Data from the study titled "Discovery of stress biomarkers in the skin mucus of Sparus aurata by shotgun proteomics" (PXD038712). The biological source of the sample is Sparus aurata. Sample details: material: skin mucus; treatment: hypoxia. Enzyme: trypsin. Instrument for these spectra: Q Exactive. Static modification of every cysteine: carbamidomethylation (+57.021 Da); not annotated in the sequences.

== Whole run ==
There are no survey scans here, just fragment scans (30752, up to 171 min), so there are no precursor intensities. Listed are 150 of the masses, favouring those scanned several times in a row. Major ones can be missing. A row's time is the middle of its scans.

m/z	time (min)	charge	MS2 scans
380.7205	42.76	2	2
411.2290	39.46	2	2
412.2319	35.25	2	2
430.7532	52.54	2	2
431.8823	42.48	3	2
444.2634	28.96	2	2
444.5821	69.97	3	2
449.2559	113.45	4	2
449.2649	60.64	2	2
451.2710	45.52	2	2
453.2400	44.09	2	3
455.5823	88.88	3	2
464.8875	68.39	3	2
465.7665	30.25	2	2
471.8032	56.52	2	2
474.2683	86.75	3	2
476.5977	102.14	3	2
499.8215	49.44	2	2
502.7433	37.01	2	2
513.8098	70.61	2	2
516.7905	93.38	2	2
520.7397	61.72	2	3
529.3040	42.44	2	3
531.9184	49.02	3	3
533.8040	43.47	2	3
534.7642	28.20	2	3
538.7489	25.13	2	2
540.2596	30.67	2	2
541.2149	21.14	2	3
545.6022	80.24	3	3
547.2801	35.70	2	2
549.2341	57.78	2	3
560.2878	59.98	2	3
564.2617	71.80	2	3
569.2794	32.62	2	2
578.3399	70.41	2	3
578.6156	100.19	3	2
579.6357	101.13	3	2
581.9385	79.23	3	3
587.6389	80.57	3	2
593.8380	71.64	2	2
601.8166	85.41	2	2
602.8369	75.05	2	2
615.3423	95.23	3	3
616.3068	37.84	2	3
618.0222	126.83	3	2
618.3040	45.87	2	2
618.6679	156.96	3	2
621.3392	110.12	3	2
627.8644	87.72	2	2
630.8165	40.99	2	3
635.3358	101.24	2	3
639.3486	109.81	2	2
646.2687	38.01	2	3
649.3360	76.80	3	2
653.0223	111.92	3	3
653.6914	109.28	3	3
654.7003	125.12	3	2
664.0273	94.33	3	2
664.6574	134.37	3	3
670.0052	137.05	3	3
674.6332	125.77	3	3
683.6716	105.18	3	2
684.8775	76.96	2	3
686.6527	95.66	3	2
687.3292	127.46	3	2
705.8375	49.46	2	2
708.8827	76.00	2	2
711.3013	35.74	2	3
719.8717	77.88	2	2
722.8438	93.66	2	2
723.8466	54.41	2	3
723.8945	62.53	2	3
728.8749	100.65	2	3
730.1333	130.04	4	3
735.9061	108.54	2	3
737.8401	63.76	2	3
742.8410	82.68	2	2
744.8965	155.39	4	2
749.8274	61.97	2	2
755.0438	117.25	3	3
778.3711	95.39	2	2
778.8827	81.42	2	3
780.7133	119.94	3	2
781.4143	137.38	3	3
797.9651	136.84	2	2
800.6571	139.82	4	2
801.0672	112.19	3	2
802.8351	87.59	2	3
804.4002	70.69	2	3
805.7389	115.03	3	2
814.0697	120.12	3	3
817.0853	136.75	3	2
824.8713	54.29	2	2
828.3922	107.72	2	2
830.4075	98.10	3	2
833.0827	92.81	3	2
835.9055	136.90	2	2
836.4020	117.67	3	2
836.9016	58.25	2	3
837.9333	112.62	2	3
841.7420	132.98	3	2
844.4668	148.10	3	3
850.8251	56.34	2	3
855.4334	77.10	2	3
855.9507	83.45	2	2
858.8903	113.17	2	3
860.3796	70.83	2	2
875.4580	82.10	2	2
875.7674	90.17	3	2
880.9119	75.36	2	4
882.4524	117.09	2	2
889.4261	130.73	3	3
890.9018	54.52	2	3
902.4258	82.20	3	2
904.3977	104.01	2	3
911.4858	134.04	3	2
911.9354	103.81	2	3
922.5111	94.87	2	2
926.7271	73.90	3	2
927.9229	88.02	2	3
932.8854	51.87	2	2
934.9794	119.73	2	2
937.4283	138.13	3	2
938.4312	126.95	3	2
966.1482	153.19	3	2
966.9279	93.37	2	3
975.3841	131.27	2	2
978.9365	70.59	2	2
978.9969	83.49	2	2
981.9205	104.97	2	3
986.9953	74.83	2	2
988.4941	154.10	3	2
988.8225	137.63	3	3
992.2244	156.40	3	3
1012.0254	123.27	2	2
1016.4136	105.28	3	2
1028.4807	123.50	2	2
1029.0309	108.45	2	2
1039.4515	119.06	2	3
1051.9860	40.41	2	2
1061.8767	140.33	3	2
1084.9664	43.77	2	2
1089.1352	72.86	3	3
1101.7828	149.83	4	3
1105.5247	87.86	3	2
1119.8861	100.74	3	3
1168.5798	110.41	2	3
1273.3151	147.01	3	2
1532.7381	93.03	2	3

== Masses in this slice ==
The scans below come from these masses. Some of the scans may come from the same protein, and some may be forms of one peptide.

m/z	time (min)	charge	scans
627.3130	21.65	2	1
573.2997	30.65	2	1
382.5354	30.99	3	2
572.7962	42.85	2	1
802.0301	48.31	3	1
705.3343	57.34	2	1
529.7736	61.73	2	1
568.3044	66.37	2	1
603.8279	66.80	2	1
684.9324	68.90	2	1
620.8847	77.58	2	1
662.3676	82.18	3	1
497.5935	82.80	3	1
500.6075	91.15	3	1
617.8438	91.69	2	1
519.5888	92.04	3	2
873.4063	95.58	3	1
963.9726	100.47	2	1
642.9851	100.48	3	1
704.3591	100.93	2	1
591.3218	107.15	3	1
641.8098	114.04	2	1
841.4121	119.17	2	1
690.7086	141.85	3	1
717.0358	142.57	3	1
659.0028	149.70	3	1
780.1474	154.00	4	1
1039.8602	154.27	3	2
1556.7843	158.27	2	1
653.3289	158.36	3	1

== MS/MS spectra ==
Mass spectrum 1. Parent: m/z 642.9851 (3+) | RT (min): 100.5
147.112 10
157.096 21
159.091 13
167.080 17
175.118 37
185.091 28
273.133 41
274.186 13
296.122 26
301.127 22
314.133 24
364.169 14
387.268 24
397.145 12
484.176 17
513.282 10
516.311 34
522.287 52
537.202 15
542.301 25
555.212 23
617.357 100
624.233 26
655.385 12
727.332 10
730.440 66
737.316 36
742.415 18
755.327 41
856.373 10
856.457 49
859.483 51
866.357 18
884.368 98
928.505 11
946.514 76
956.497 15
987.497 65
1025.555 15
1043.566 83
Possible identities:
#1 GSDHSASLEPSELTELVR [secure]
Ions assigned:
147.112 10 n/a
157.096 21 PS-CO internal
159.091 13 n/a
167.080 17 PS-H2O internal
175.118 37 y1
185.091 28 PS internal
273.133 41 n/a
274.186 13 y2
296.122 26 EPS-H2O internal
301.127 22 n/a
314.133 24 EPS internal
364.169 14 n/a
387.268 24 y3
397.145 12 b4
484.176 17 b5
513.282 10 y9-H2O 2+
516.311 34 y4
522.287 52 y9 2+
537.202 15 b6-H2O
542.301 25 n/a
555.212 23 b6
617.357 100 y5
624.233 26 b7-H2O
655.385 12 n/a
727.332 10 a8
730.440 66 y6
737.316 36 b8-H2O
742.415 18 n/a
755.327 41 b8
856.373 10 a9
856.457 49 n/a
859.483 51 y7
866.357 18 b9-H2O
884.368 98 b9
928.505 11 y8-H2O
946.514 76 y8
956.497 15 n/a
987.497 65 n/a
1025.555 15 y9-H2O
1043.566 83 y9

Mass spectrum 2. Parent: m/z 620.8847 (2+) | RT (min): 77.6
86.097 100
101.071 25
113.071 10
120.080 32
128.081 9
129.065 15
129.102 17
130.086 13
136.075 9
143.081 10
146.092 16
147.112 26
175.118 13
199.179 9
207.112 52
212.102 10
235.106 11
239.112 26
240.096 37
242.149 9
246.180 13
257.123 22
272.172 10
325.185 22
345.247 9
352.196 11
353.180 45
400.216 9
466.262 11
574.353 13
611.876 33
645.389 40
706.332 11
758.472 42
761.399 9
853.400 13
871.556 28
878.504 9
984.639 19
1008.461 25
Possible identities:
#1 QQILLATQVVK [secure]
Ions assigned:
86.097 100 imm L/I
101.071 25 a1
113.071 10 n/a
120.080 32 n/a
128.081 9 n/a
129.065 15 n/a
129.102 17 y1-H2O
130.086 13 y1-NH3
136.075 9 n/a
143.081 10 n/a
146.092 16 n/a
147.112 26 y1
175.118 13 n/a
199.179 9 n/a
207.112 52 n/a
212.102 10 n/a
235.106 11 n/a
239.112 26 b2-H2O
240.096 37 b2-NH3
242.149 9 QI internal
246.180 13 y2
257.123 22 b2
272.172 10 n/a
325.185 22 n/a
345.247 9 y3
352.196 11 b3-H2O
353.180 45 b3-NH3
400.216 9 ATQV internal
466.262 11 b4-NH3
574.353 13 y5
611.876 33 prec-H2O 2+
645.389 40 y6
706.332 11 n/a
758.472 42 y7
761.399 9 n/a
853.400 13 n/a
871.556 28 y8
878.504 9 b8-H2O
984.639 19 y9
1008.461 25 n/a

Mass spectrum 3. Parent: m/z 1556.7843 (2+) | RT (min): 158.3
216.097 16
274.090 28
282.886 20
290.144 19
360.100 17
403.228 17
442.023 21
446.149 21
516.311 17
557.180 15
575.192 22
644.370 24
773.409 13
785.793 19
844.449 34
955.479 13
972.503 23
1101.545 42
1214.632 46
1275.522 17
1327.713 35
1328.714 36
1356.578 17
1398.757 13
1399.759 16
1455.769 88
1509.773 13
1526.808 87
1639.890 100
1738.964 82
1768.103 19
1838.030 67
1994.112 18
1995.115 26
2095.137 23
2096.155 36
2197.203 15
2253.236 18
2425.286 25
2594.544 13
Possible identities:
#1 SQDDEIGDGTTGVVVLAGALLEQAEQLLDR [secure]
Ions assigned:
216.097 16 b2
274.090 28 n/a
282.886 20 n/a
290.144 19 y2
360.100 17 DDE internal
403.228 17 y3
442.023 21 n/a
446.149 21 b4
516.311 17 y4
557.180 15 b5-H2O
575.192 22 b5
644.370 24 y5
773.409 13 y6
785.793 19 n/a
844.449 34 y7
955.479 13 y8-NH3
972.503 23 y8
1101.545 42 y9
1214.632 46 y10
1275.522 17 b13
1327.713 35 y11
1328.714 36 y11 13C
1356.578 17 b14-H2O
1398.757 13 y12
1399.759 16 y12 13C
1455.769 88 y13
1509.773 13 y14-NH3
1526.808 87 y14
1639.890 100 y15
1738.964 82 y16
1768.103 19 n/a
1838.030 67 y17
1994.112 18 y19
1995.115 26 y19 13C
2095.137 23 n/a
2096.155 36 n/a
2197.203 15 n/a
2253.236 18 y22
2425.286 25 y24
2594.544 13 n/a

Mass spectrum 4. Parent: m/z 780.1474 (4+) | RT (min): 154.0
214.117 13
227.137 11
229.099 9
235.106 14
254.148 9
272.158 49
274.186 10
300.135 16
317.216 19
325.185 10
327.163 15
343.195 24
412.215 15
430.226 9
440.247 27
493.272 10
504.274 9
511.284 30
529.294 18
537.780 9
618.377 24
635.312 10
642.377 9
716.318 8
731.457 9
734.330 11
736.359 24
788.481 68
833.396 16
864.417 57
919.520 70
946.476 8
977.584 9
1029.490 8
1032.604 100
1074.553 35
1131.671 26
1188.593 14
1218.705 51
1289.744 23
Possible identities:
#1 SFADALEVIPMALAENSGLNPIQTMTEVR [probable]
Ions assigned:
214.117 13 n/a
227.137 11 n/a
229.099 9 n/a
235.106 14 b2
254.148 9 n/a
272.158 49 n/a
274.186 10 y2
300.135 16 PMA internal
317.216 19 n/a
325.185 10 LNP internal
327.163 15 n/a
343.195 24 IQT internal
412.215 15 n/a
430.226 9 n/a
440.247 27 PIQT internal
493.272 10 n/a
504.274 9 y4
511.284 30 n/a
529.294 18 n/a
537.780 9 y9 2+
618.377 24 n/a
635.312 10 y5
642.377 9 n/a
716.318 8 b7-H2O
731.457 9 n/a
734.330 11 b7
736.359 24 y6
788.481 68 n/a
833.396 16 b8
864.417 57 y7
919.520 70 n/a
946.476 8 b9
977.584 9 n/a
1029.490 8 y19-NH3 2+
1032.604 100 n/a
1074.553 35 y9
1131.671 26 n/a
1188.593 14 y10
1218.705 51 n/a
1289.744 23 n/a

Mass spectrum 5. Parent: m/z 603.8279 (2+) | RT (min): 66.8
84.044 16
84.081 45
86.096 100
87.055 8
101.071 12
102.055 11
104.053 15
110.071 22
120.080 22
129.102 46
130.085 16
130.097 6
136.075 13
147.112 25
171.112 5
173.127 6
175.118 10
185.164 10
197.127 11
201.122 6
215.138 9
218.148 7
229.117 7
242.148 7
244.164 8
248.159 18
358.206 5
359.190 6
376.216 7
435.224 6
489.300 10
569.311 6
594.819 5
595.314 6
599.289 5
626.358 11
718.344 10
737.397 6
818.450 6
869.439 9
Possible identities:
#1 [-17.0265]-QLLDQHLQTK [secure]
Ions assigned:
84.044 16 a1
84.081 45 imm K-NH3
86.096 100 imm L/I
87.055 8 n/a
101.071 12 imm Q
102.055 11 n/a
104.053 15 n/a
110.071 22 imm H
120.080 22 n/a
129.102 46 y1-H2O
130.085 16 y1-NH3
130.097 6 n/a
136.075 13 n/a
147.112 25 y1
171.112 5 n/a
173.127 6 n/a
175.118 10 n/a
185.164 10 n/a
197.127 11 a2
201.122 6 LD-CO internal
215.138 9 n/a
218.148 7 n/a
229.117 7 LD internal
242.148 7 LQ internal
244.164 8 n/a
248.159 18 y2
358.206 5 y3-H2O
359.190 6 y3-NH3
376.216 7 y3
435.224 6 y7 2+
489.300 10 y4
569.311 6 n/a
594.819 5 prec-H2O 2+
595.314 6 prec-NH3 2+
599.289 5 n/a
626.358 11 y5
718.344 10 b6
737.397 6 n/a
818.450 6 n/a
869.439 9 y7

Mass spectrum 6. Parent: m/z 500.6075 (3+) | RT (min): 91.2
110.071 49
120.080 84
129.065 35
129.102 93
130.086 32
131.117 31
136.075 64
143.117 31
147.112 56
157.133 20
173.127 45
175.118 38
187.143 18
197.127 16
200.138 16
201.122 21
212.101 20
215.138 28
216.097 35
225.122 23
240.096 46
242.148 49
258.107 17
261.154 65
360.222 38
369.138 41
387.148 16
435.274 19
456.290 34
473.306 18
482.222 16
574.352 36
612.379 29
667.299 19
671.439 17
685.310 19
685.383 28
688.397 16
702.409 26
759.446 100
Possible identities:
#1 EQELQGLQTLVNK [secure]
Ions assigned:
110.071 49 n/a
120.080 84 n/a
129.065 35 n/a
129.102 93 y1-H2O
130.086 32 y1-NH3
131.117 31 n/a
136.075 64 n/a
143.117 31 n/a
147.112 56 y1
157.133 20 n/a
173.127 45 n/a
175.118 38 n/a
187.143 18 n/a
197.127 16 n/a
200.138 16 n/a
201.122 21 n/a
212.101 20 n/a
215.138 28 n/a
216.097 35 n/a
225.122 23 n/a
240.096 46 b2-H2O
242.148 49 n/a
258.107 17 b2
261.154 65 y2
360.222 38 y3
369.138 41 b3-H2O
387.148 16 b3
435.274 19 n/a
456.290 34 n/a
473.306 18 y4
482.222 16 b4-H2O
574.352 36 y5
612.379 29 n/a
667.299 19 b6-H2O
671.439 17 n/a
685.310 19 b6
685.383 28 y6-NH3
688.397 16 n/a
702.409 26 y6
759.446 100 n/a

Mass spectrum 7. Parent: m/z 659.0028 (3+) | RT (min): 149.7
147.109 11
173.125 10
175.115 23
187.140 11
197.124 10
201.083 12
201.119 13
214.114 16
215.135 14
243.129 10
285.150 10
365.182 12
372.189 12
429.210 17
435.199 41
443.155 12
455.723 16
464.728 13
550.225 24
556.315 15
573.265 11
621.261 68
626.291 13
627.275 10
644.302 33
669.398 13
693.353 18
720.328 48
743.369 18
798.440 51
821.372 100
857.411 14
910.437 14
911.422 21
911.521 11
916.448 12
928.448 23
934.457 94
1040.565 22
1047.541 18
Possible identities:
#1 QMAEIAVNAILTVADMER [secure]
Ions assigned:
147.109 11 n/a
173.125 10 n/a
175.115 23 y1
187.140 11 n/a
197.124 10 n/a
201.083 12 n/a
201.119 13 n/a
214.114 16 n/a
215.135 14 n/a
243.129 10 n/a
285.150 10 n/a
365.182 12 n/a
372.189 12 n/a
429.210 17 n/a
435.199 41 y3
443.155 12 b4-NH3
455.723 16 n/a
464.728 13 n/a
550.225 24 y4
556.315 15 n/a
573.265 11 b5
621.261 68 y5
626.291 13 b6-H2O
627.275 10 b6-NH3
644.302 33 b6
669.398 13 n/a
693.353 18 y13-NH3 2+
720.328 48 y6
743.369 18 b7
798.440 51 n/a
821.372 100 y7
857.411 14 b8
910.437 14 b9-H2O
911.422 21 b9-NH3
911.521 11 n/a
916.448 12 y8-H2O
928.448 23 b9
934.457 94 y8
1040.565 22 n/a
1047.541 18 y9

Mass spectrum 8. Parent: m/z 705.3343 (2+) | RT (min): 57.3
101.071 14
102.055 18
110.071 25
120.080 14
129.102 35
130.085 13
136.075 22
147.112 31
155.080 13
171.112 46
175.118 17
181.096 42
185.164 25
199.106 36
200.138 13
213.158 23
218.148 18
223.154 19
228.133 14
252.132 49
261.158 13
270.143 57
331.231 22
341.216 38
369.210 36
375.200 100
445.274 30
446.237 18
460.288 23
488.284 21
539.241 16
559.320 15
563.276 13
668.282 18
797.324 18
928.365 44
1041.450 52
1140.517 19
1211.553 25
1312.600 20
Possible identities:
#1 PTAVIMEENYDK [secure]
Ions assigned:
101.071 14 n/a
102.055 18 imm E
110.071 25 n/a
120.080 14 n/a
129.102 35 y1-H2O
130.085 13 y1-NH3
136.075 22 imm Y
147.112 31 y1
155.080 13 n/a
171.112 46 a2
175.118 17 n/a
181.096 42 b2-H2O
185.164 25 VI-CO internal
199.106 36 b2
200.138 13 n/a
213.158 23 VI internal
218.148 18 n/a
223.154 19 n/a
228.133 14 n/a
252.132 49 b3-H2O
261.158 13 n/a
270.143 57 b3
331.231 22 n/a
341.216 38 a4
369.210 36 b4
375.200 100 n/a
445.274 30 n/a
446.237 18 n/a
460.288 23 n/a
488.284 21 n/a
539.241 16 y4
559.320 15 n/a
563.276 13 n/a
668.282 18 y5
797.324 18 y6
928.365 44 y7
1041.450 52 y8
1140.517 19 y9
1211.553 25 y10
1312.600 20 y11

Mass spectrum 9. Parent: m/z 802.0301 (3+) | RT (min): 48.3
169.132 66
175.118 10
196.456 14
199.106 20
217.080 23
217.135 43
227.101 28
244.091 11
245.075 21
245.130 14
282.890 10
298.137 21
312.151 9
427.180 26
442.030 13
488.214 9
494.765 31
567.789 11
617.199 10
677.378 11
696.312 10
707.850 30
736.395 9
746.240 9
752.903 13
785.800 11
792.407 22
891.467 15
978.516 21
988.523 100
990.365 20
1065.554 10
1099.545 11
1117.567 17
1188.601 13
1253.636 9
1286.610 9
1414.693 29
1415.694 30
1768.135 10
Possible identities:
#1 LMDQDEEEPEAEPVDESSVKK [probable]
Ions assigned:
169.132 66 n/a
175.118 10 n/a
196.456 14 n/a
199.106 20 EP-CO internal
217.080 23 ES internal
217.135 43 a2
227.101 28 EP internal
244.091 11 DQ internal
245.075 21 DE internal
245.130 14 b2
282.890 10 n/a
298.137 21 PEA internal
312.151 9 PVD internal
427.180 26 EPEA internal
442.030 13 n/a
488.214 9 b4
494.765 31 y9 2+
567.789 11 n/a
617.199 10 n/a
677.378 11 y6
696.312 10 n/a
707.850 30 y13 2+
736.395 9 n/a
746.240 9 n/a
752.903 13 n/a
785.800 11 n/a
792.407 22 y7
891.467 15 y8
978.516 21 n/a
988.523 100 y9
990.365 20 b8
1065.554 10 n/a
1099.545 11 y10-H2O
1117.567 17 y10
1188.601 13 y11
1253.636 9 n/a
1286.610 9 n/a
1414.693 29 y13
1415.694 30 y13 13C
1768.135 10 n/a

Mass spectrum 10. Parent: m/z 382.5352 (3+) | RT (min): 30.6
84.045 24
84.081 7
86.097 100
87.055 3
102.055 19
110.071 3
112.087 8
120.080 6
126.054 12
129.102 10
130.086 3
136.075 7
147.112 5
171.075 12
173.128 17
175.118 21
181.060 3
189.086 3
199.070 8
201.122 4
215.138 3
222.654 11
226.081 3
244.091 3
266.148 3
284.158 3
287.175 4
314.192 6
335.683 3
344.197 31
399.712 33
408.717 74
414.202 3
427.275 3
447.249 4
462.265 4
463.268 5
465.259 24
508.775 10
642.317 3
Possible identities:
#1 ESIENEIRR [secure]
Ions assigned:
84.045 24 imm E-H2O
84.081 7 n/a
86.097 100 imm L/I
87.055 3 imm N
102.055 19 a1
110.071 3 n/a
112.087 8 imm R-NH3
120.080 6 n/a
126.054 12 n/a
129.102 10 n/a
130.086 3 n/a
136.075 7 n/a
147.112 5 n/a
171.075 12 n/a
173.128 17 SI-CO internal
175.118 21 y1
181.060 3 n/a
189.086 3 a2
199.070 8 b2-H2O
201.122 4 SI internal
215.138 3 n/a
222.654 11 y3 2+
226.081 3 EN-H2O internal
244.091 3 EN internal
266.148 3 n/a
284.158 3 n/a
287.175 4 y4 2+
314.192 6 y2-NH3
335.683 3 y5-NH3 2+
344.197 31 y5 2+
399.712 33 y6-H2O 2+
408.717 74 y6 2+
414.202 3 n/a
427.275 3 y3-NH3
447.249 4 n/a
462.265 4 n/a
463.268 5 n/a
465.259 24 y7 2+
508.775 10 y8 2+
642.317 3 n/a

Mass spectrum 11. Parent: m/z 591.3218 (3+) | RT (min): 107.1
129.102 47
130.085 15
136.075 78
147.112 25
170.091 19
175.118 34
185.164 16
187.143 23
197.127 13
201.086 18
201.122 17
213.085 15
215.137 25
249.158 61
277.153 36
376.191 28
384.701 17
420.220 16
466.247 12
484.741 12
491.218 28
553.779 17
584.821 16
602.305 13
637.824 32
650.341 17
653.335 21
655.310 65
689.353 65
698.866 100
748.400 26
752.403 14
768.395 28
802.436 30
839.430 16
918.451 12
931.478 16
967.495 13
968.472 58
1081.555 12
Possible identities:
#1 YIVPMIQVDGERVPR [probable]
Ions assigned:
129.102 47 n/a
130.085 15 n/a
136.075 78 imm Y
147.112 25 n/a
170.091 19 n/a
175.118 34 y1
185.164 16 n/a
187.143 23 n/a
197.127 13 n/a
201.086 18 n/a
201.122 17 n/a
213.085 15 n/a
215.137 25 n/a
249.158 61 a2
277.153 36 b2
376.191 28 n/a
384.701 17 n/a
420.220 16 n/a
466.247 12 y12 3+
484.741 12 n/a
491.218 28 n/a
553.779 17 n/a
584.821 16 y10 2+
602.305 13 n/a
637.824 32 n/a
650.341 17 y11 2+
653.335 21 n/a
655.310 65 n/a
689.353 65 n/a
698.866 100 y12 2+
748.400 26 y13 2+
752.403 14 n/a
768.395 28 n/a
802.436 30 n/a
839.430 16 n/a
918.451 12 n/a
931.478 16 n/a
967.495 13 n/a
968.472 58 n/a
1081.555 12 n/a

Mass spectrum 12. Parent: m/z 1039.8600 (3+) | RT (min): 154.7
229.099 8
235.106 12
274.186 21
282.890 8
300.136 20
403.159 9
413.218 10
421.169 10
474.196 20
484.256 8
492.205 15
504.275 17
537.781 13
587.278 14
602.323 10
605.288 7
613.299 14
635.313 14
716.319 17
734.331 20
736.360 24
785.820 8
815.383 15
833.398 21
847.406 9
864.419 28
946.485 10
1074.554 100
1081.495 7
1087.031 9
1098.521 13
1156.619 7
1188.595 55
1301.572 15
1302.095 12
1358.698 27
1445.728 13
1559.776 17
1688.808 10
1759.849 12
The same neutral mass as scan 4, in a different charge state. Shared peaks include that scan's y2, y4, y5, y6, y7, y9, y9 2+ and y10.
Possible identities:
#1 SFADALEVIPMALAENSGLNPIQTMTEVR [secure]
Ions assigned:
229.099 8 PM internal
235.106 12 b2
274.186 21 y2
282.890 8 n/a
300.136 20 PMA internal
403.159 9 b4-H2O
413.218 10 IPMA internal
421.169 10 b4
474.196 20 b5-H2O
484.256 8 PMALA internal
492.205 15 b5
504.275 17 y4
537.781 13 y9 2+
587.278 14 b6-H2O
602.323 10 n/a
605.288 7 b6
613.299 14 PMALAE internal
635.313 14 y5
716.319 17 b7-H2O
734.331 20 b7
736.360 24 y6
785.820 8 n/a
815.383 15 b8-H2O
833.398 21 b8
847.406 9 n/a
864.419 28 y7
946.485 10 b9
1074.554 100 y9
1081.495 7 n/a
1087.031 9 n/a
1098.521 13 n/a
1156.619 7 n/a
1188.595 55 y10
1301.572 15 n/a
1302.095 12 n/a
1358.698 27 b13
1445.728 13 y13
1559.776 17 y14
1688.808 10 y15
1759.849 12 b17

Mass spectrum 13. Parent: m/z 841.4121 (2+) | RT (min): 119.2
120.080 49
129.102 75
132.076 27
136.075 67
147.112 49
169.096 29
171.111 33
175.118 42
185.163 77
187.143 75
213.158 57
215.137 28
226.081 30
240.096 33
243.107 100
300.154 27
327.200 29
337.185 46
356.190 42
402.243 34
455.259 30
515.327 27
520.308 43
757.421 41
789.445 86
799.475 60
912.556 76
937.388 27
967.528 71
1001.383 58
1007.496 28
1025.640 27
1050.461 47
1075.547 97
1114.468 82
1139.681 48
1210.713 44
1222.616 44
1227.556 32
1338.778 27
Possible identities:
#1 VINQILTEM[+15.9949]DGMSSK [uncertain]
#2 VINQILTEMDGM[+15.9949]SSK [outside chance]
Ions assigned (first sequence):
120.080 49 n/a
129.102 75 y1-H2O
132.076 27 n/a
136.075 67 n/a
147.112 49 y1
169.096 29 n/a
171.111 33 n/a
175.118 42 n/a
185.163 77 a2
187.143 75 n/a
213.158 57 b2
215.137 28 n/a
226.081 30 n/a
240.096 33 n/a
243.107 100 n/a
300.154 27 n/a
327.200 29 b3
337.185 46 n/a
356.190 42 INQ internal
402.243 34 n/a
455.259 30 b4
515.327 27 n/a
520.308 43 n/a
757.421 41 n/a
789.445 86 n/a
799.475 60 n/a
912.556 76 n/a
937.388 27 y9-CH4SO
967.528 71 n/a
1001.383 58 y9
1007.496 28 n/a
1025.640 27 n/a
1050.461 47 n/a
1075.547 97 n/a
1114.468 82 y10
1139.681 48 n/a
1210.713 44 n/a
1222.616 44 n/a
1227.556 32 y11
1338.778 27 n/a

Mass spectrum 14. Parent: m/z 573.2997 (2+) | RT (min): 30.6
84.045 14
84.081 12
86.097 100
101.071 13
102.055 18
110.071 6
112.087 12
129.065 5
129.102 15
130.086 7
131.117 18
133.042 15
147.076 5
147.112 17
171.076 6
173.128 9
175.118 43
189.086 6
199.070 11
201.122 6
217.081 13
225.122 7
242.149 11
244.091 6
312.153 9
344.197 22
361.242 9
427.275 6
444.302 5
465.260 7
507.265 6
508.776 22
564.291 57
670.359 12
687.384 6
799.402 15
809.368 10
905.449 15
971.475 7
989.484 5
The same neutral mass as scan 10, in a different charge state and at about the same time. Shared peaks include that scan's y1, y5 2+, y7 2+ and y8 2+.
Possible identities:
#1 ESIENEIRR [secure]
Ions assigned:
84.045 14 imm E-H2O
84.081 12 n/a
86.097 100 imm L/I
101.071 13 n/a
102.055 18 a1
110.071 6 n/a
112.087 12 imm R-NH3
129.065 5 n/a
129.102 15 n/a
130.086 7 n/a
131.117 18 n/a
133.042 15 n/a
147.076 5 n/a
147.112 17 n/a
171.076 6 n/a
173.128 9 SI-CO internal
175.118 43 y1
189.086 6 a2
199.070 11 b2-H2O
201.122 6 SI internal
217.081 13 b2
225.122 7 n/a
242.149 11 n/a
244.091 6 EN internal
312.153 9 b3-H2O
344.197 22 y5 2+
361.242 9 n/a
427.275 6 y3-NH3
444.302 5 y3
465.260 7 y7 2+
507.265 6 n/a
508.776 22 y8 2+
564.291 57 prec-H2O 2+
670.359 12 y5-NH3
687.384 6 y5
799.402 15 y6-NH3
809.368 10 n/a
905.449 15 n/a
971.475 7 b8
989.484 5 n/a

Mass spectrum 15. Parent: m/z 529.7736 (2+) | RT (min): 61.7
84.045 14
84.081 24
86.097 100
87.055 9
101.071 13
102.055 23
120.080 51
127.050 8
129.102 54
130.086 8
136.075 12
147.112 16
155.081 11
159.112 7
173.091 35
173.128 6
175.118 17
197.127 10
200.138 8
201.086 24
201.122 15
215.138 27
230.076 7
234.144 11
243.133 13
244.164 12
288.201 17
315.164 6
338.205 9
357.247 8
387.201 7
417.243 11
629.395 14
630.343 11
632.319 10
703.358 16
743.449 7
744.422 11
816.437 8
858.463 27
Possible identities:
#1 AENDVLELR [probable]
Ions assigned:
84.045 14 imm E-H2O
84.081 24 n/a
86.097 100 imm L/I
87.055 9 imm N
101.071 13 n/a
102.055 23 imm E
120.080 51 n/a
127.050 8 n/a
129.102 54 n/a
130.086 8 n/a
136.075 12 n/a
147.112 16 n/a
155.081 11 n/a
159.112 7 n/a
173.091 35 a2
173.128 6 n/a
175.118 17 y1
197.127 10 n/a
200.138 8 n/a
201.086 24 b2
201.122 15 n/a
215.138 27 n/a
230.076 7 n/a
234.144 11 n/a
243.133 13 n/a
244.164 12 n/a
288.201 17 y2
315.164 6 n/a
338.205 9 n/a
357.247 8 n/a
387.201 7 n/a
417.243 11 y3
629.395 14 y5
630.343 11 n/a
632.319 10 n/a
703.358 16 n/a
743.449 7 n/a
744.422 11 y6
816.437 8 n/a
858.463 27 y7

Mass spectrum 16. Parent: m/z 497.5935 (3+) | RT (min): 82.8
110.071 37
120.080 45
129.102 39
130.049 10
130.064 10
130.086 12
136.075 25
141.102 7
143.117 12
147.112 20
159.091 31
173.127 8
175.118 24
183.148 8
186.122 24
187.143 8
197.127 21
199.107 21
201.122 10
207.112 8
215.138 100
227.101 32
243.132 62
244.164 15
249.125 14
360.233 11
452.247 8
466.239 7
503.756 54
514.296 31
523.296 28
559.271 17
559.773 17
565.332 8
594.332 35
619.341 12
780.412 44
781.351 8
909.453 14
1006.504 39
Possible identities:
#1 LEIEPEWAYGRK [secure]
Ions assigned:
110.071 37 n/a
120.080 45 n/a
129.102 39 y1-H2O
130.049 10 n/a
130.064 10 n/a
130.086 12 y1-NH3
136.075 25 imm Y
141.102 7 n/a
143.117 12 n/a
147.112 20 y1
159.091 31 imm W
173.127 8 n/a
175.118 24 n/a
183.148 8 n/a
186.122 24 n/a
187.143 8 n/a
197.127 21 n/a
199.107 21 EP-CO internal
201.122 10 n/a
207.112 8 n/a
215.138 100 a2
227.101 32 EP internal
243.132 62 b2
244.164 15 n/a
249.125 14 n/a
360.233 11 y3
452.247 8 n/a
466.239 7 n/a
503.756 54 y8 2+
514.296 31 n/a
523.296 28 y4
559.271 17 y9-H2O 2+
559.773 17 y9-H2O 2+ 13C
565.332 8 n/a
594.332 35 y5
619.341 12 n/a
780.412 44 y6
781.351 8 n/a
909.453 14 y7
1006.504 39 y8

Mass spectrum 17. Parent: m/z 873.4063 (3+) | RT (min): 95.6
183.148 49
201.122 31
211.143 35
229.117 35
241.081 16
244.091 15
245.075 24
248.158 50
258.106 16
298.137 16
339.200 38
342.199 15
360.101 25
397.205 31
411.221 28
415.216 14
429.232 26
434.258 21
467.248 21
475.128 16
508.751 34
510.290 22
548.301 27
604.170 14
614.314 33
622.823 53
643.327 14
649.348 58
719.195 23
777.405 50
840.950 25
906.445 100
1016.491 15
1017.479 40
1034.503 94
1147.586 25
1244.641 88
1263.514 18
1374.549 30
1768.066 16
Possible identities:
#1 LDLSVDDEDEDQPLQEQTNSVTK [secure]
Ions assigned:
183.148 49 PL-CO internal
201.122 31 a2
211.143 35 PL internal
229.117 35 b2
241.081 16 n/a
244.091 15 DQ internal
245.075 24 DE internal
248.158 50 y2
258.106 16 QE internal
298.137 16 n/a
339.200 38 QPL internal
342.199 15 b3
360.101 25 DDE internal
397.205 31 n/a
411.221 28 b4-H2O
415.216 14 DLSV internal
429.232 26 b4
434.258 21 y4
467.248 21 n/a
475.128 16 DDED internal
508.751 34 y9-H2O 2+
510.290 22 b5-H2O
548.301 27 y5
604.170 14 n/a
614.314 33 y11-NH3 2+
622.823 53 y11 2+
643.327 14 b6
649.348 58 y6
719.195 23 n/a
777.405 50 y7
840.950 25 n/a
906.445 100 y8
1016.491 15 y9-H2O
1017.479 40 y9-NH3
1034.503 94 y9
1147.586 25 y10
1244.641 88 y11
1263.514 18 n/a
1374.549 30 b12
1768.066 16 n/a

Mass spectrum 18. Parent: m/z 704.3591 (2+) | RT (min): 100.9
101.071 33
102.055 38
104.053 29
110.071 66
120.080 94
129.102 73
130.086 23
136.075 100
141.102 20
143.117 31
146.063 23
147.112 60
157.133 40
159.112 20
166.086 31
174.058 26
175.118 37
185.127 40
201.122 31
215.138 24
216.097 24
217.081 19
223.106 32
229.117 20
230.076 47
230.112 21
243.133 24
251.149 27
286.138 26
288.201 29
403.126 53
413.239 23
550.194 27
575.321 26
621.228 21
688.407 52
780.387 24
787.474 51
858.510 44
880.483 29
Possible identities:
#1 [+42.0106]-MNDFAVLNTGRK [secure]
Ions assigned:
101.071 33 n/a
102.055 38 n/a
104.053 29 imm M
110.071 66 n/a
120.080 94 imm F
129.102 73 y1-H2O
130.086 23 y1-NH3
136.075 100 n/a
141.102 20 n/a
143.117 31 n/a
146.063 23 a1
147.112 60 y1
157.133 40 n/a
159.112 20 n/a
166.086 31 n/a
174.058 26 b1
175.118 37 n/a
185.127 40 n/a
201.122 31 n/a
215.138 24 n/a
216.097 24 n/a
217.081 19 n/a
223.106 32 n/a
229.117 20 n/a
230.076 47 n/a
230.112 21 n/a
243.133 24 n/a
251.149 27 n/a
286.138 26 n/a
288.201 29 n/a
403.126 53 b3
413.239 23 n/a
550.194 27 b4
575.321 26 y5
621.228 21 b5
688.407 52 y6
780.387 24 n/a
787.474 51 y7
858.510 44 y8
880.483 29 n/a

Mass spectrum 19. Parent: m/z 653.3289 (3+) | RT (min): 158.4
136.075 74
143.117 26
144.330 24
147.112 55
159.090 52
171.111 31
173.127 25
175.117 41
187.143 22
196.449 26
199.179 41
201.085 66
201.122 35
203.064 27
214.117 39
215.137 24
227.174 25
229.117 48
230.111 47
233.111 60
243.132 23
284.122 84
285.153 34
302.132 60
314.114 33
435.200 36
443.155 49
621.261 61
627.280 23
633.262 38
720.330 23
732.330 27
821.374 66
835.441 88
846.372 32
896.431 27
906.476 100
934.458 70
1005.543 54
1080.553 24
Against scan 7, the neutral mass is about 17.02 Da lighter. The peaks in common include that scan's y1, y3, y5, y6, y7 and y8. Shifted by that mass: scan 7's b6 to 627.280.
Possible identities:
#1 [-17.0265]-QMAEIAVNAILTVADMER [secure]
Ions assigned:
136.075 74 n/a
143.117 26 n/a
144.330 24 n/a
147.112 55 n/a
159.090 52 n/a
171.111 31 n/a
173.127 25 n/a
175.117 41 y1
187.143 22 n/a
196.449 26 n/a
199.179 41 n/a
201.085 66 n/a
201.122 35 n/a
203.064 27 n/a
214.117 39 n/a
215.137 24 n/a
227.174 25 n/a
229.117 48 n/a
230.111 47 n/a
233.111 60 n/a
243.132 23 n/a
284.122 84 n/a
285.153 34 AVN internal
302.132 60 y5-H2O 2+
314.114 33 b3
435.200 36 y3
443.155 49 b4
621.261 61 y5
627.280 23 b6
633.262 38 n/a
720.330 23 y6
732.330 27 n/a
821.374 66 y7
835.441 88 n/a
846.372 32 n/a
896.431 27 n/a
906.476 100 n/a
934.458 70 y8
1005.543 54 n/a
1080.553 24 n/a

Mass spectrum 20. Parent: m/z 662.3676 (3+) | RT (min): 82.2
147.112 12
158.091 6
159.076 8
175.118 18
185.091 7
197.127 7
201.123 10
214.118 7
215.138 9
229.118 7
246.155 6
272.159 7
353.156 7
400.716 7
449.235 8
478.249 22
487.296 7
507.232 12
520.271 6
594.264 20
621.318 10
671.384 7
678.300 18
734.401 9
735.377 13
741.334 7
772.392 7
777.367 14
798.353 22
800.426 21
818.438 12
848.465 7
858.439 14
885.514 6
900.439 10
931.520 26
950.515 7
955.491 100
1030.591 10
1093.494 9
Possible identities:
#1 KPDPPPVSLVPNEQQLAR [probable]
Ions assigned:
147.112 12 n/a
158.091 6 y1-NH3
159.076 8 n/a
175.118 18 y1
185.091 7 n/a
197.127 7 PV internal
201.123 10 SL internal
214.118 7 n/a
215.138 9 n/a
229.118 7 n/a
246.155 6 y2
272.159 7 n/a
353.156 7 n/a
400.716 7 b8-H2O 2+
449.235 8 n/a
478.249 22 y8 2+
487.296 7 y4
507.232 12 n/a
520.271 6 n/a
594.264 20 n/a
621.318 10 n/a
671.384 7 n/a
678.300 18 n/a
734.401 9 n/a
735.377 13 n/a
741.334 7 n/a
772.392 7 n/a
777.367 14 n/a
798.353 22 n/a
800.426 21 b8-H2O
818.438 12 b8
848.465 7 n/a
858.439 14 y7
885.514 6 n/a
900.439 10 n/a
931.520 26 b9
950.515 7 n/a
955.491 100 y8
1030.591 10 b10
1093.494 9 n/a
Apparently also in the isolation window: HNTPPMVLDDELTASSQK, 3+, precursor 661.66. Ions: 147.112 -> y1 | 353.156 -> b3 | 449.235 -> y4 | 520.271 -> y5 | 621.318 -> y6 | 678.300 -> b6 | 734.401 -> y7 | 777.367 -> b7 | 1093.494 -> y10

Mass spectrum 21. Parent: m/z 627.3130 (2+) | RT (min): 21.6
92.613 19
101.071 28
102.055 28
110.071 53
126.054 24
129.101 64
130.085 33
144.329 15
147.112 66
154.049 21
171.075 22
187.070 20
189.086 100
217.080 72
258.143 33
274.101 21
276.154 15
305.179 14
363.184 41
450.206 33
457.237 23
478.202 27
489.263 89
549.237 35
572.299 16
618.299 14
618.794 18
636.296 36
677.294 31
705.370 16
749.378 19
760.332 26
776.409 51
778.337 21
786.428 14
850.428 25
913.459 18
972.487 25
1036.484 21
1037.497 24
Possible identities:
#1 [-17.0265]-QTQHAQTLSEK [probable]
Ions assigned:
92.613 19 n/a
101.071 28 imm Q
102.055 28 imm E
110.071 53 imm H
126.054 24 n/a
129.101 64 y1-H2O
130.085 33 y1-NH3
144.329 15 n/a
147.112 66 y1
154.049 21 n/a
171.075 22 n/a
187.070 20 n/a
189.086 100 n/a
217.080 72 n/a
258.143 33 y2-H2O
274.101 21 n/a
276.154 15 y2
305.179 14 n/a
363.184 41 y3
450.206 33 a4
457.237 23 y8 2+
478.202 27 b4
489.263 89 n/a
549.237 35 b5
572.299 16 n/a
618.299 14 prec-H2O 2+
618.794 18 prec-NH3 2+
636.296 36 n/a
677.294 31 b6
705.370 16 y6
749.378 19 n/a
760.332 26 b7-H2O
776.409 51 y7
778.337 21 b7
786.428 14 n/a
850.428 25 n/a
913.459 18 y8
972.487 25 n/a
1036.484 21 n/a
1037.497 24 n/a
Apparently also in the isolation window: SEGETIM[+15.9949]PSTGK, 2+, precursor 626.79. Ions: 217.080 -> b2 | 274.101 -> b3 | 305.179 -> y3 | 489.263 -> y5 | 636.296 -> y6 | 749.378 -> y7 | 850.428 -> y8 | 1036.484 -> y10

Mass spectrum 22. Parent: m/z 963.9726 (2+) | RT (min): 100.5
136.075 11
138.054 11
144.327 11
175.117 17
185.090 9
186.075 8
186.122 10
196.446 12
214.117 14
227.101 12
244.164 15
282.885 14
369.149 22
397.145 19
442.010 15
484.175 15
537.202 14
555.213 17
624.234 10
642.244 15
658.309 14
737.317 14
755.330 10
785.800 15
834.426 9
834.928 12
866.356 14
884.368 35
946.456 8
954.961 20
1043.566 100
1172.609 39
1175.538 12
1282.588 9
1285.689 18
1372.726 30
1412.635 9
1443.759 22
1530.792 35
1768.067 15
Same neutral mass as scan 1, in a different charge state and at about the same time. Shared peaks include that scan's b4, b5, b6, b8, b9, y1 and y9.
Possible identities:
#1 GSDHSASLEPSELTELVR [probable]
Ions assigned:
136.075 11 n/a
138.054 11 n/a
144.327 11 n/a
175.117 17 y1
185.090 9 PS internal
186.075 8 n/a
186.122 10 n/a
196.446 12 n/a
214.117 14 n/a
227.101 12 EP internal
244.164 15 n/a
282.885 14 n/a
369.149 22 a4
397.145 19 b4
442.010 15 n/a
484.175 15 b5
537.202 14 b6-H2O
555.213 17 b6
624.234 10 b7-H2O
642.244 15 b7
658.309 14 n/a
737.317 14 b8-H2O
755.330 10 b8
785.800 15 n/a
834.426 9 y15 2+
834.928 12 y15 2+ 13C
866.356 14 b9-H2O
884.368 35 b9
946.456 8 n/a
954.961 20 prec-H2O 2+
1043.566 100 y9
1172.609 39 y10
1175.538 12 n/a
1282.588 9 n/a
1285.689 18 y11
1372.726 30 y12
1412.635 9 n/a
1443.759 22 y13
1530.792 35 y14
1768.067 15 n/a

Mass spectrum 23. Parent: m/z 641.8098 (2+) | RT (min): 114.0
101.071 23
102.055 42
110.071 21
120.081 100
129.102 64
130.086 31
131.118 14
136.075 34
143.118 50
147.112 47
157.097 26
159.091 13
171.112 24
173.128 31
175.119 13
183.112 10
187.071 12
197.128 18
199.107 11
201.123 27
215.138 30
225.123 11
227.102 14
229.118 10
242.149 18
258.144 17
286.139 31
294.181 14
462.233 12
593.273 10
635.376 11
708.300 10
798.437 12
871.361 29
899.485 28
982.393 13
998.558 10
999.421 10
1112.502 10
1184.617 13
Possible identities:
#1 GILQYDMWEK [secure]
Ions assigned:
101.071 23 imm Q
102.055 42 imm E
110.071 21 n/a
120.081 100 n/a
129.102 64 y1-H2O
130.086 31 y1-NH3
131.118 14 n/a
136.075 34 imm Y
143.118 50 a2
147.112 47 y1
157.097 26 n/a
159.091 13 imm W
171.112 24 b2
173.128 31 n/a
175.119 13 n/a
183.112 10 n/a
187.071 12 n/a
197.128 18 n/a
199.107 11 n/a
201.123 27 n/a
215.138 30 n/a
225.123 11 n/a
227.102 14 n/a
229.118 10 n/a
242.149 18 n/a
258.144 17 y2-H2O
286.139 31 n/a
294.181 14 n/a
462.233 12 y3
593.273 10 y4
635.376 11 n/a
708.300 10 y5
798.437 12 n/a
871.361 29 y6
899.485 28 n/a
982.393 13 y7-NH3
998.558 10 n/a
999.421 10 y7
1112.502 10 y8
1184.617 13 n/a

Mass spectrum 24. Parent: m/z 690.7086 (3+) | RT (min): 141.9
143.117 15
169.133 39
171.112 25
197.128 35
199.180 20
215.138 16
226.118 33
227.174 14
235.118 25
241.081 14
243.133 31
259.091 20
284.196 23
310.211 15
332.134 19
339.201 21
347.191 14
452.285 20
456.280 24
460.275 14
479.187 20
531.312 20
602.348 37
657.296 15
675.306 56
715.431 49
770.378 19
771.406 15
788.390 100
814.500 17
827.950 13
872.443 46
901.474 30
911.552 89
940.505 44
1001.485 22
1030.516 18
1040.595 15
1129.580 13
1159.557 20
Possible identities:
#1 HPDEPVLLEEPVIAALAEK [secure]
Ions assigned:
143.117 15 n/a
169.133 39 PV-CO internal
171.112 25 n/a
197.128 35 PV internal
199.180 20 LL-CO internal
215.138 16 LE-CO internal
226.118 33 n/a
227.174 14 LL internal
235.118 25 b2
241.081 14 EE-H2O internal
243.133 31 LE internal
259.091 20 EE internal
284.196 23 VIA internal
310.211 15 PVL internal
332.134 19 b3-H2O
339.201 21 n/a
347.191 14 y3
452.285 20 PVIAA internal
456.280 24 y9 2+
460.275 14 y4
479.187 20 b4
531.312 20 y5
602.348 37 y6
657.296 15 b6-H2O
675.306 56 b6
715.431 49 y7
770.378 19 b7-H2O
771.406 15 n/a
788.390 100 b7
814.500 17 y8
827.950 13 n/a
872.443 46 n/a
901.474 30 b8
911.552 89 y9
940.505 44 n/a
1001.485 22 n/a
1030.516 18 b9
1040.595 15 y10
1129.580 13 n/a
1159.557 20 b10

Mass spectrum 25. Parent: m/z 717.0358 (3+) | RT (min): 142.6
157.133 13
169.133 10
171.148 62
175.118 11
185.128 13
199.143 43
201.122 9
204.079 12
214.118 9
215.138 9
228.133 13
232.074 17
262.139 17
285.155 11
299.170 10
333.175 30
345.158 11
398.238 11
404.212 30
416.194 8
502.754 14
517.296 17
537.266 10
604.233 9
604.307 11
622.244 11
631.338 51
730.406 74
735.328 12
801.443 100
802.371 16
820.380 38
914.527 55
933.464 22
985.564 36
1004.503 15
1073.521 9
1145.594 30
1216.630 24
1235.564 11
Possible identities:
#1 VVYGGGASEIACALAVNLAADK [secure]
Ions assigned:
157.133 13 IA-CO internal
169.133 10 n/a
171.148 62 a2
175.118 11 n/a
185.128 13 IA internal
199.143 43 b2
201.122 9 n/a
204.079 12 AC-CO internal
214.118 9 VN internal
215.138 9 n/a
228.133 13 NL internal
232.074 17 AC internal
262.139 17 y2
285.155 11 AVN internal
299.170 10 NLA internal
333.175 30 y3
345.158 11 IAC internal
398.238 11 LAVN internal
404.212 30 y4
416.194 8 IACA internal
502.754 14 n/a
517.296 17 y5
537.266 10 n/a
604.233 9 n/a
604.307 11 b7
622.244 11 n/a
631.338 51 y6
730.406 74 y7
735.328 12 n/a
801.443 100 y8
802.371 16 b9-H2O
820.380 38 b9
914.527 55 y9
933.464 22 b10
985.564 36 y10
1004.503 15 b11
1073.521 9 n/a
1145.594 30 y11
1216.630 24 y12
1235.564 11 b13

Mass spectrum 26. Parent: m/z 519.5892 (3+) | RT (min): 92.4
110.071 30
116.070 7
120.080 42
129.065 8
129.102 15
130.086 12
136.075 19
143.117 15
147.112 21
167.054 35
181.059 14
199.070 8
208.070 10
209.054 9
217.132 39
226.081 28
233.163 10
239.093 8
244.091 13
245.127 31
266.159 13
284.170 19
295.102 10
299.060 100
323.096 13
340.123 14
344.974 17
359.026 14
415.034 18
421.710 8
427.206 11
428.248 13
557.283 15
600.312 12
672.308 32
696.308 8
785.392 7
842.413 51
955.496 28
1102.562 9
Possible identities:
#1 ENNPFLGIDCLHK [secure]
Ions assigned:
110.071 30 imm H
116.070 7 n/a
120.080 42 imm F
129.065 8 n/a
129.102 15 y1-H2O
130.086 12 y1-NH3
136.075 19 n/a
143.117 15 n/a
147.112 21 y1
167.054 35 n/a
181.059 14 n/a
199.070 8 n/a
208.070 10 n/a
209.054 9 n/a
217.132 39 PF-CO internal
226.081 28 b2-H2O
233.163 10 n/a
239.093 8 n/a
244.091 13 b2
245.127 31 PF internal
266.159 13 y2-H2O
284.170 19 y2
295.102 10 n/a
299.060 100 n/a
323.096 13 n/a
340.123 14 b3-H2O
344.974 17 n/a
359.026 14 n/a
415.034 18 n/a
421.710 8 y7 2+
427.206 11 n/a
428.248 13 n/a
557.283 15 y4
600.312 12 y10 2+
672.308 32 y5
696.308 8 n/a
785.392 7 y6
842.413 51 y7
955.496 28 y8
1102.562 9 y9

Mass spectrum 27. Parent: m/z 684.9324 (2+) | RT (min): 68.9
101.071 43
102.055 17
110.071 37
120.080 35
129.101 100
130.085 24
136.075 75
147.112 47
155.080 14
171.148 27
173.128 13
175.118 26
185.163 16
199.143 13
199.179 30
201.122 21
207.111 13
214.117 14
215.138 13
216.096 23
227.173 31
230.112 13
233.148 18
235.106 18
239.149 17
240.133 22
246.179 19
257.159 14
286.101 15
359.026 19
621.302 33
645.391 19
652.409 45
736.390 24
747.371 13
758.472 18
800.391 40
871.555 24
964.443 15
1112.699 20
Against scan 2, the neutral mass is about 128.10 Da heavier. The peaks in common include that scan's y1, y2, y6, y7 and y8.
Possible identities:
#1 KQQILLATQVVK [secure]
Ions assigned:
101.071 43 imm Q
102.055 17 n/a
110.071 37 n/a
120.080 35 n/a
129.101 100 y1-H2O
130.085 24 y1-NH3
136.075 75 n/a
147.112 47 y1
155.080 14 n/a
171.148 27 n/a
173.128 13 n/a
175.118 26 n/a
185.163 16 n/a
199.143 13 n/a
199.179 30 n/a
201.122 21 n/a
207.111 13 n/a
214.117 14 n/a
215.138 13 n/a
216.096 23 n/a
227.173 31 n/a
230.112 13 n/a
233.148 18 n/a
235.106 18 n/a
239.149 17 b2-H2O
240.133 22 b2-NH3
246.179 19 y2
257.159 14 b2
286.101 15 n/a
359.026 19 n/a
621.302 33 n/a
645.391 19 y6
652.409 45 n/a
736.390 24 n/a
747.371 13 n/a
758.472 18 y7
800.391 40 n/a
871.555 24 y8
964.443 15 n/a
1112.699 20 y10

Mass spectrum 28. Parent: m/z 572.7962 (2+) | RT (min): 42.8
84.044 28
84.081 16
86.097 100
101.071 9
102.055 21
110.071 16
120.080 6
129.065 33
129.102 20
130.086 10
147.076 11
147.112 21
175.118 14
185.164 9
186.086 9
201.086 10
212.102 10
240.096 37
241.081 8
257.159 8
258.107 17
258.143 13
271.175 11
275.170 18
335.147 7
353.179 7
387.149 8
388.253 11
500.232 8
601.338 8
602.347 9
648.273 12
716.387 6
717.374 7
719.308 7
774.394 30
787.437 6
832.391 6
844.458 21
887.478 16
Possible identities:
#1 EQLGDDVIQK [secure]
Ions assigned:
84.044 28 imm E-H2O
84.081 16 imm K-NH3
86.097 100 imm L/I
101.071 9 imm Q
102.055 21 a1
110.071 16 n/a
120.080 6 n/a
129.065 33 n/a
129.102 20 y1-H2O
130.086 10 y1-NH3
147.076 11 n/a
147.112 21 y1
175.118 14 n/a
185.164 9 n/a
186.086 9 n/a
201.086 10 n/a
212.102 10 n/a
240.096 37 b2-H2O
241.081 8 b2-NH3
257.159 8 y2-H2O
258.107 17 b2
258.143 13 y2-NH3
271.175 11 n/a
275.170 18 y2
335.147 7 n/a
353.179 7 b3-H2O
387.149 8 GDDV internal
388.253 11 y3
500.232 8 n/a
601.338 8 n/a
602.347 9 y5
648.273 12 n/a
716.387 6 n/a
717.374 7 y6
719.308 7 n/a
774.394 30 y7
787.437 6 n/a
832.391 6 n/a
844.458 21 n/a
887.478 16 y8

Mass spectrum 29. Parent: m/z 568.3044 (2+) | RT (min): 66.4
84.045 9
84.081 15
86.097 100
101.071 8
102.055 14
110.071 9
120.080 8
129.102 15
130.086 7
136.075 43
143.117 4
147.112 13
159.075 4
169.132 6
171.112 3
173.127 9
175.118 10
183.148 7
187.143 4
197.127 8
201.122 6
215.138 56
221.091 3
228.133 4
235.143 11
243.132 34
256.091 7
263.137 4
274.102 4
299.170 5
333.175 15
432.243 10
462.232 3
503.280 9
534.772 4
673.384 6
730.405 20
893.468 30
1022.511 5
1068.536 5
Possible identities:
#1 LEYGGLAVGEK [secure]
Ions assigned:
84.045 9 imm E-H2O
84.081 15 imm K-NH3
86.097 100 imm L/I
101.071 8 n/a
102.055 14 imm E
110.071 9 n/a
120.080 8 n/a
129.102 15 y1-H2O
130.086 7 y1-NH3
136.075 43 imm Y
143.117 4 GL-CO internal
147.112 13 y1
159.075 4 n/a
169.132 6 n/a
171.112 3 GL internal
173.127 9 n/a
175.118 10 n/a
183.148 7 n/a
187.143 4 n/a
197.127 8 n/a
201.122 6 n/a
215.138 56 a2
221.091 3 YG internal
228.133 4 GGL internal
235.143 11 n/a
243.132 34 b2
256.091 7 n/a
263.137 4 n/a
274.102 4 n/a
299.170 5 GGLA internal
333.175 15 y3
432.243 10 y4
462.232 3 n/a
503.280 9 y5
534.772 4 n/a
673.384 6 y7
730.405 20 y8
893.468 30 y9
1022.511 5 y10
1068.536 5 n/a

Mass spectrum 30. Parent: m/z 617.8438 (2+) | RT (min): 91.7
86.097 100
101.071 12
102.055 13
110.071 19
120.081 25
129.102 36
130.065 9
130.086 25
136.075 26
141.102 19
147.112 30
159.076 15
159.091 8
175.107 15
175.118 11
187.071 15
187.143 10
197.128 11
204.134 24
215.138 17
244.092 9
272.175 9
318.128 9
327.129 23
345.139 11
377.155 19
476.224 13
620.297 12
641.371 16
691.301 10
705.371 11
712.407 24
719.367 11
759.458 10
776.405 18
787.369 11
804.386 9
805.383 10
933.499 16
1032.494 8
Possible identities:
#1 [-17.0265]-QQHVVETLIGK [secure]
Ions assigned:
86.097 100 imm L/I
101.071 12 imm Q
102.055 13 imm E
110.071 19 imm H
120.081 25 n/a
129.102 36 y1-H2O
130.065 9 n/a
130.086 25 y1-NH3
136.075 26 n/a
141.102 19 n/a
147.112 30 y1
159.076 15 n/a
159.091 8 n/a
175.107 15 n/a
175.118 11 n/a
187.071 15 n/a
187.143 10 n/a
197.128 11 n/a
204.134 24 y2
215.138 17 n/a
244.092 9 n/a
272.175 9 n/a
318.128 9 n/a
327.129 23 n/a
345.139 11 n/a
377.155 19 b3
476.224 13 b4
620.297 12 n/a
641.371 16 n/a
691.301 10 n/a
705.371 11 n/a
712.407 24 n/a
719.367 11 n/a
759.458 10 y7
776.405 18 n/a
787.369 11 b7-H2O
804.386 9 n/a
805.383 10 b7
933.499 16 n/a
1032.494 8 n/a
Apparently also in the isolation window: TTDLLNDWEK, 2+, precursor 617.80. Ions: 318.128 -> b3 | 691.301 -> y5 | 804.386 -> y6 | 1032.494 -> y8

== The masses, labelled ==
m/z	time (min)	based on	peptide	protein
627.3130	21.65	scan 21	[-17.0265]-QTQHAQTLSEK	Myosin tail domain-containing protein (A0A671VLB5)
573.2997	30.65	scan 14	ESIENEIRR	VCP
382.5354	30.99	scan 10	ESIENEIRR	VCP
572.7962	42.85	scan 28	EQLGDDVIQK	PMM2
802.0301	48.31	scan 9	LMDQDEEEPEAEPVDESSVKK	CTNNBL1
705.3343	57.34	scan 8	PTAVIMEENYDK	cops8
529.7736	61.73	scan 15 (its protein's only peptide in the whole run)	AENDVLELR	C1q domain-containing protein (A0A671XYN3) (rests on one peptide)
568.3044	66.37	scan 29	LEYGGLAVGEK	ALDH1A3
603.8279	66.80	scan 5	[-17.0265]-QLLDQHLQTK	Myosin tail domain-containing protein (A0A671VLB5)
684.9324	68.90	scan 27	KQQILLATQVVK	CCT5
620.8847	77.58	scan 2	QQILLATQVVK	CCT5
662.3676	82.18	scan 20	KPDPPPVSLVPNEQQLAR	cops8
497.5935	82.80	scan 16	LEIEPEWAYGRK	FKBP3
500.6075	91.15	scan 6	EQELQGLQTLVNK	Myosin tail domain-containing protein (A0A671VLB5)
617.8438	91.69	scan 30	[-17.0265]-QQHVVETLIGK	CCT5
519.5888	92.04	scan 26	ENNPFLGIDCLHK	CCT5
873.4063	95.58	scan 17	LDLSVDDEDEDQPLQEQTNSVTK	Myosin tail domain-containing protein (A0A671VLB5)
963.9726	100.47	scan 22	GSDHSASLEPSELTELVR	NANS
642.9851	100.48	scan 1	GSDHSASLEPSELTELVR	NANS
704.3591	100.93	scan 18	[+42.0106]-MNDFAVLNTGRK	AKR1A1
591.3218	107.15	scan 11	YIVPMIQVDGERVPR	AKR1A1
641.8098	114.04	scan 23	GILQYDMWEK	RRM1
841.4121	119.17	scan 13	VINQILTEM[+15.9949]DGMSSK (site uncertain)	VCP
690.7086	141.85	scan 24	HPDEPVLLEEPVIAALAEK	AKR1A1
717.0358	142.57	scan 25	VVYGGGASEIACALAVNLAADK	CCT5
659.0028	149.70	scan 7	QMAEIAVNAILTVADMER	CCT5
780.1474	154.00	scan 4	SFADALEVIPMALAENSGLNPIQTMTEVR	CCT5
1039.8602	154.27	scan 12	SFADALEVIPMALAENSGLNPIQTMTEVR	CCT5
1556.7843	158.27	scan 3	SQDDEIGDGTTGVVVLAGALLEQAEQLLDR	CCT5
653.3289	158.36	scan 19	[-17.0265]-QMAEIAVNAILTVADMER	CCT5

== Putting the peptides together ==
- Scans 2, 3, 4, 7, 12, 19, 25, 26, 27 and 30: 8 peptides of T-complex protein 1 subunit epsilon (CCT5, A0A671XH78). These scans cover residues 97-126, 184-201, 418-439, 450-478, 484-496 and 503-525 of its 541 residues.
- Scans 5, 6, 17 and 21: 4 peptides of Myosin tail domain-containing protein (LOC115593208, A0A671VLB5). These scans cover residues 708-718, 793-805, 1047-1056 and 1072-1094 of its 1095 residues.
- Scans 8 and 20: 2 peptides of COP9 signalosome complex subunit 8 (cops8, A0A671VEK4). These scans cover residues 9-20 and 171-188 of its 198 residues.
- Scans 10, 13 and 14: 2 peptides of Transitional endoplasmic reticulum ATPase (VCP, A0A671VWG5). These scans cover residues 600-614 and 701-709 of its 806 residues.
- Scans 11, 18 and 24: 3 peptides of alcohol dehydrogenase (NADP(+)) (AKR1A1, A0A671UXD9). These scans cover residues 36-47, 256-274 and 332-346 of its 359 residues.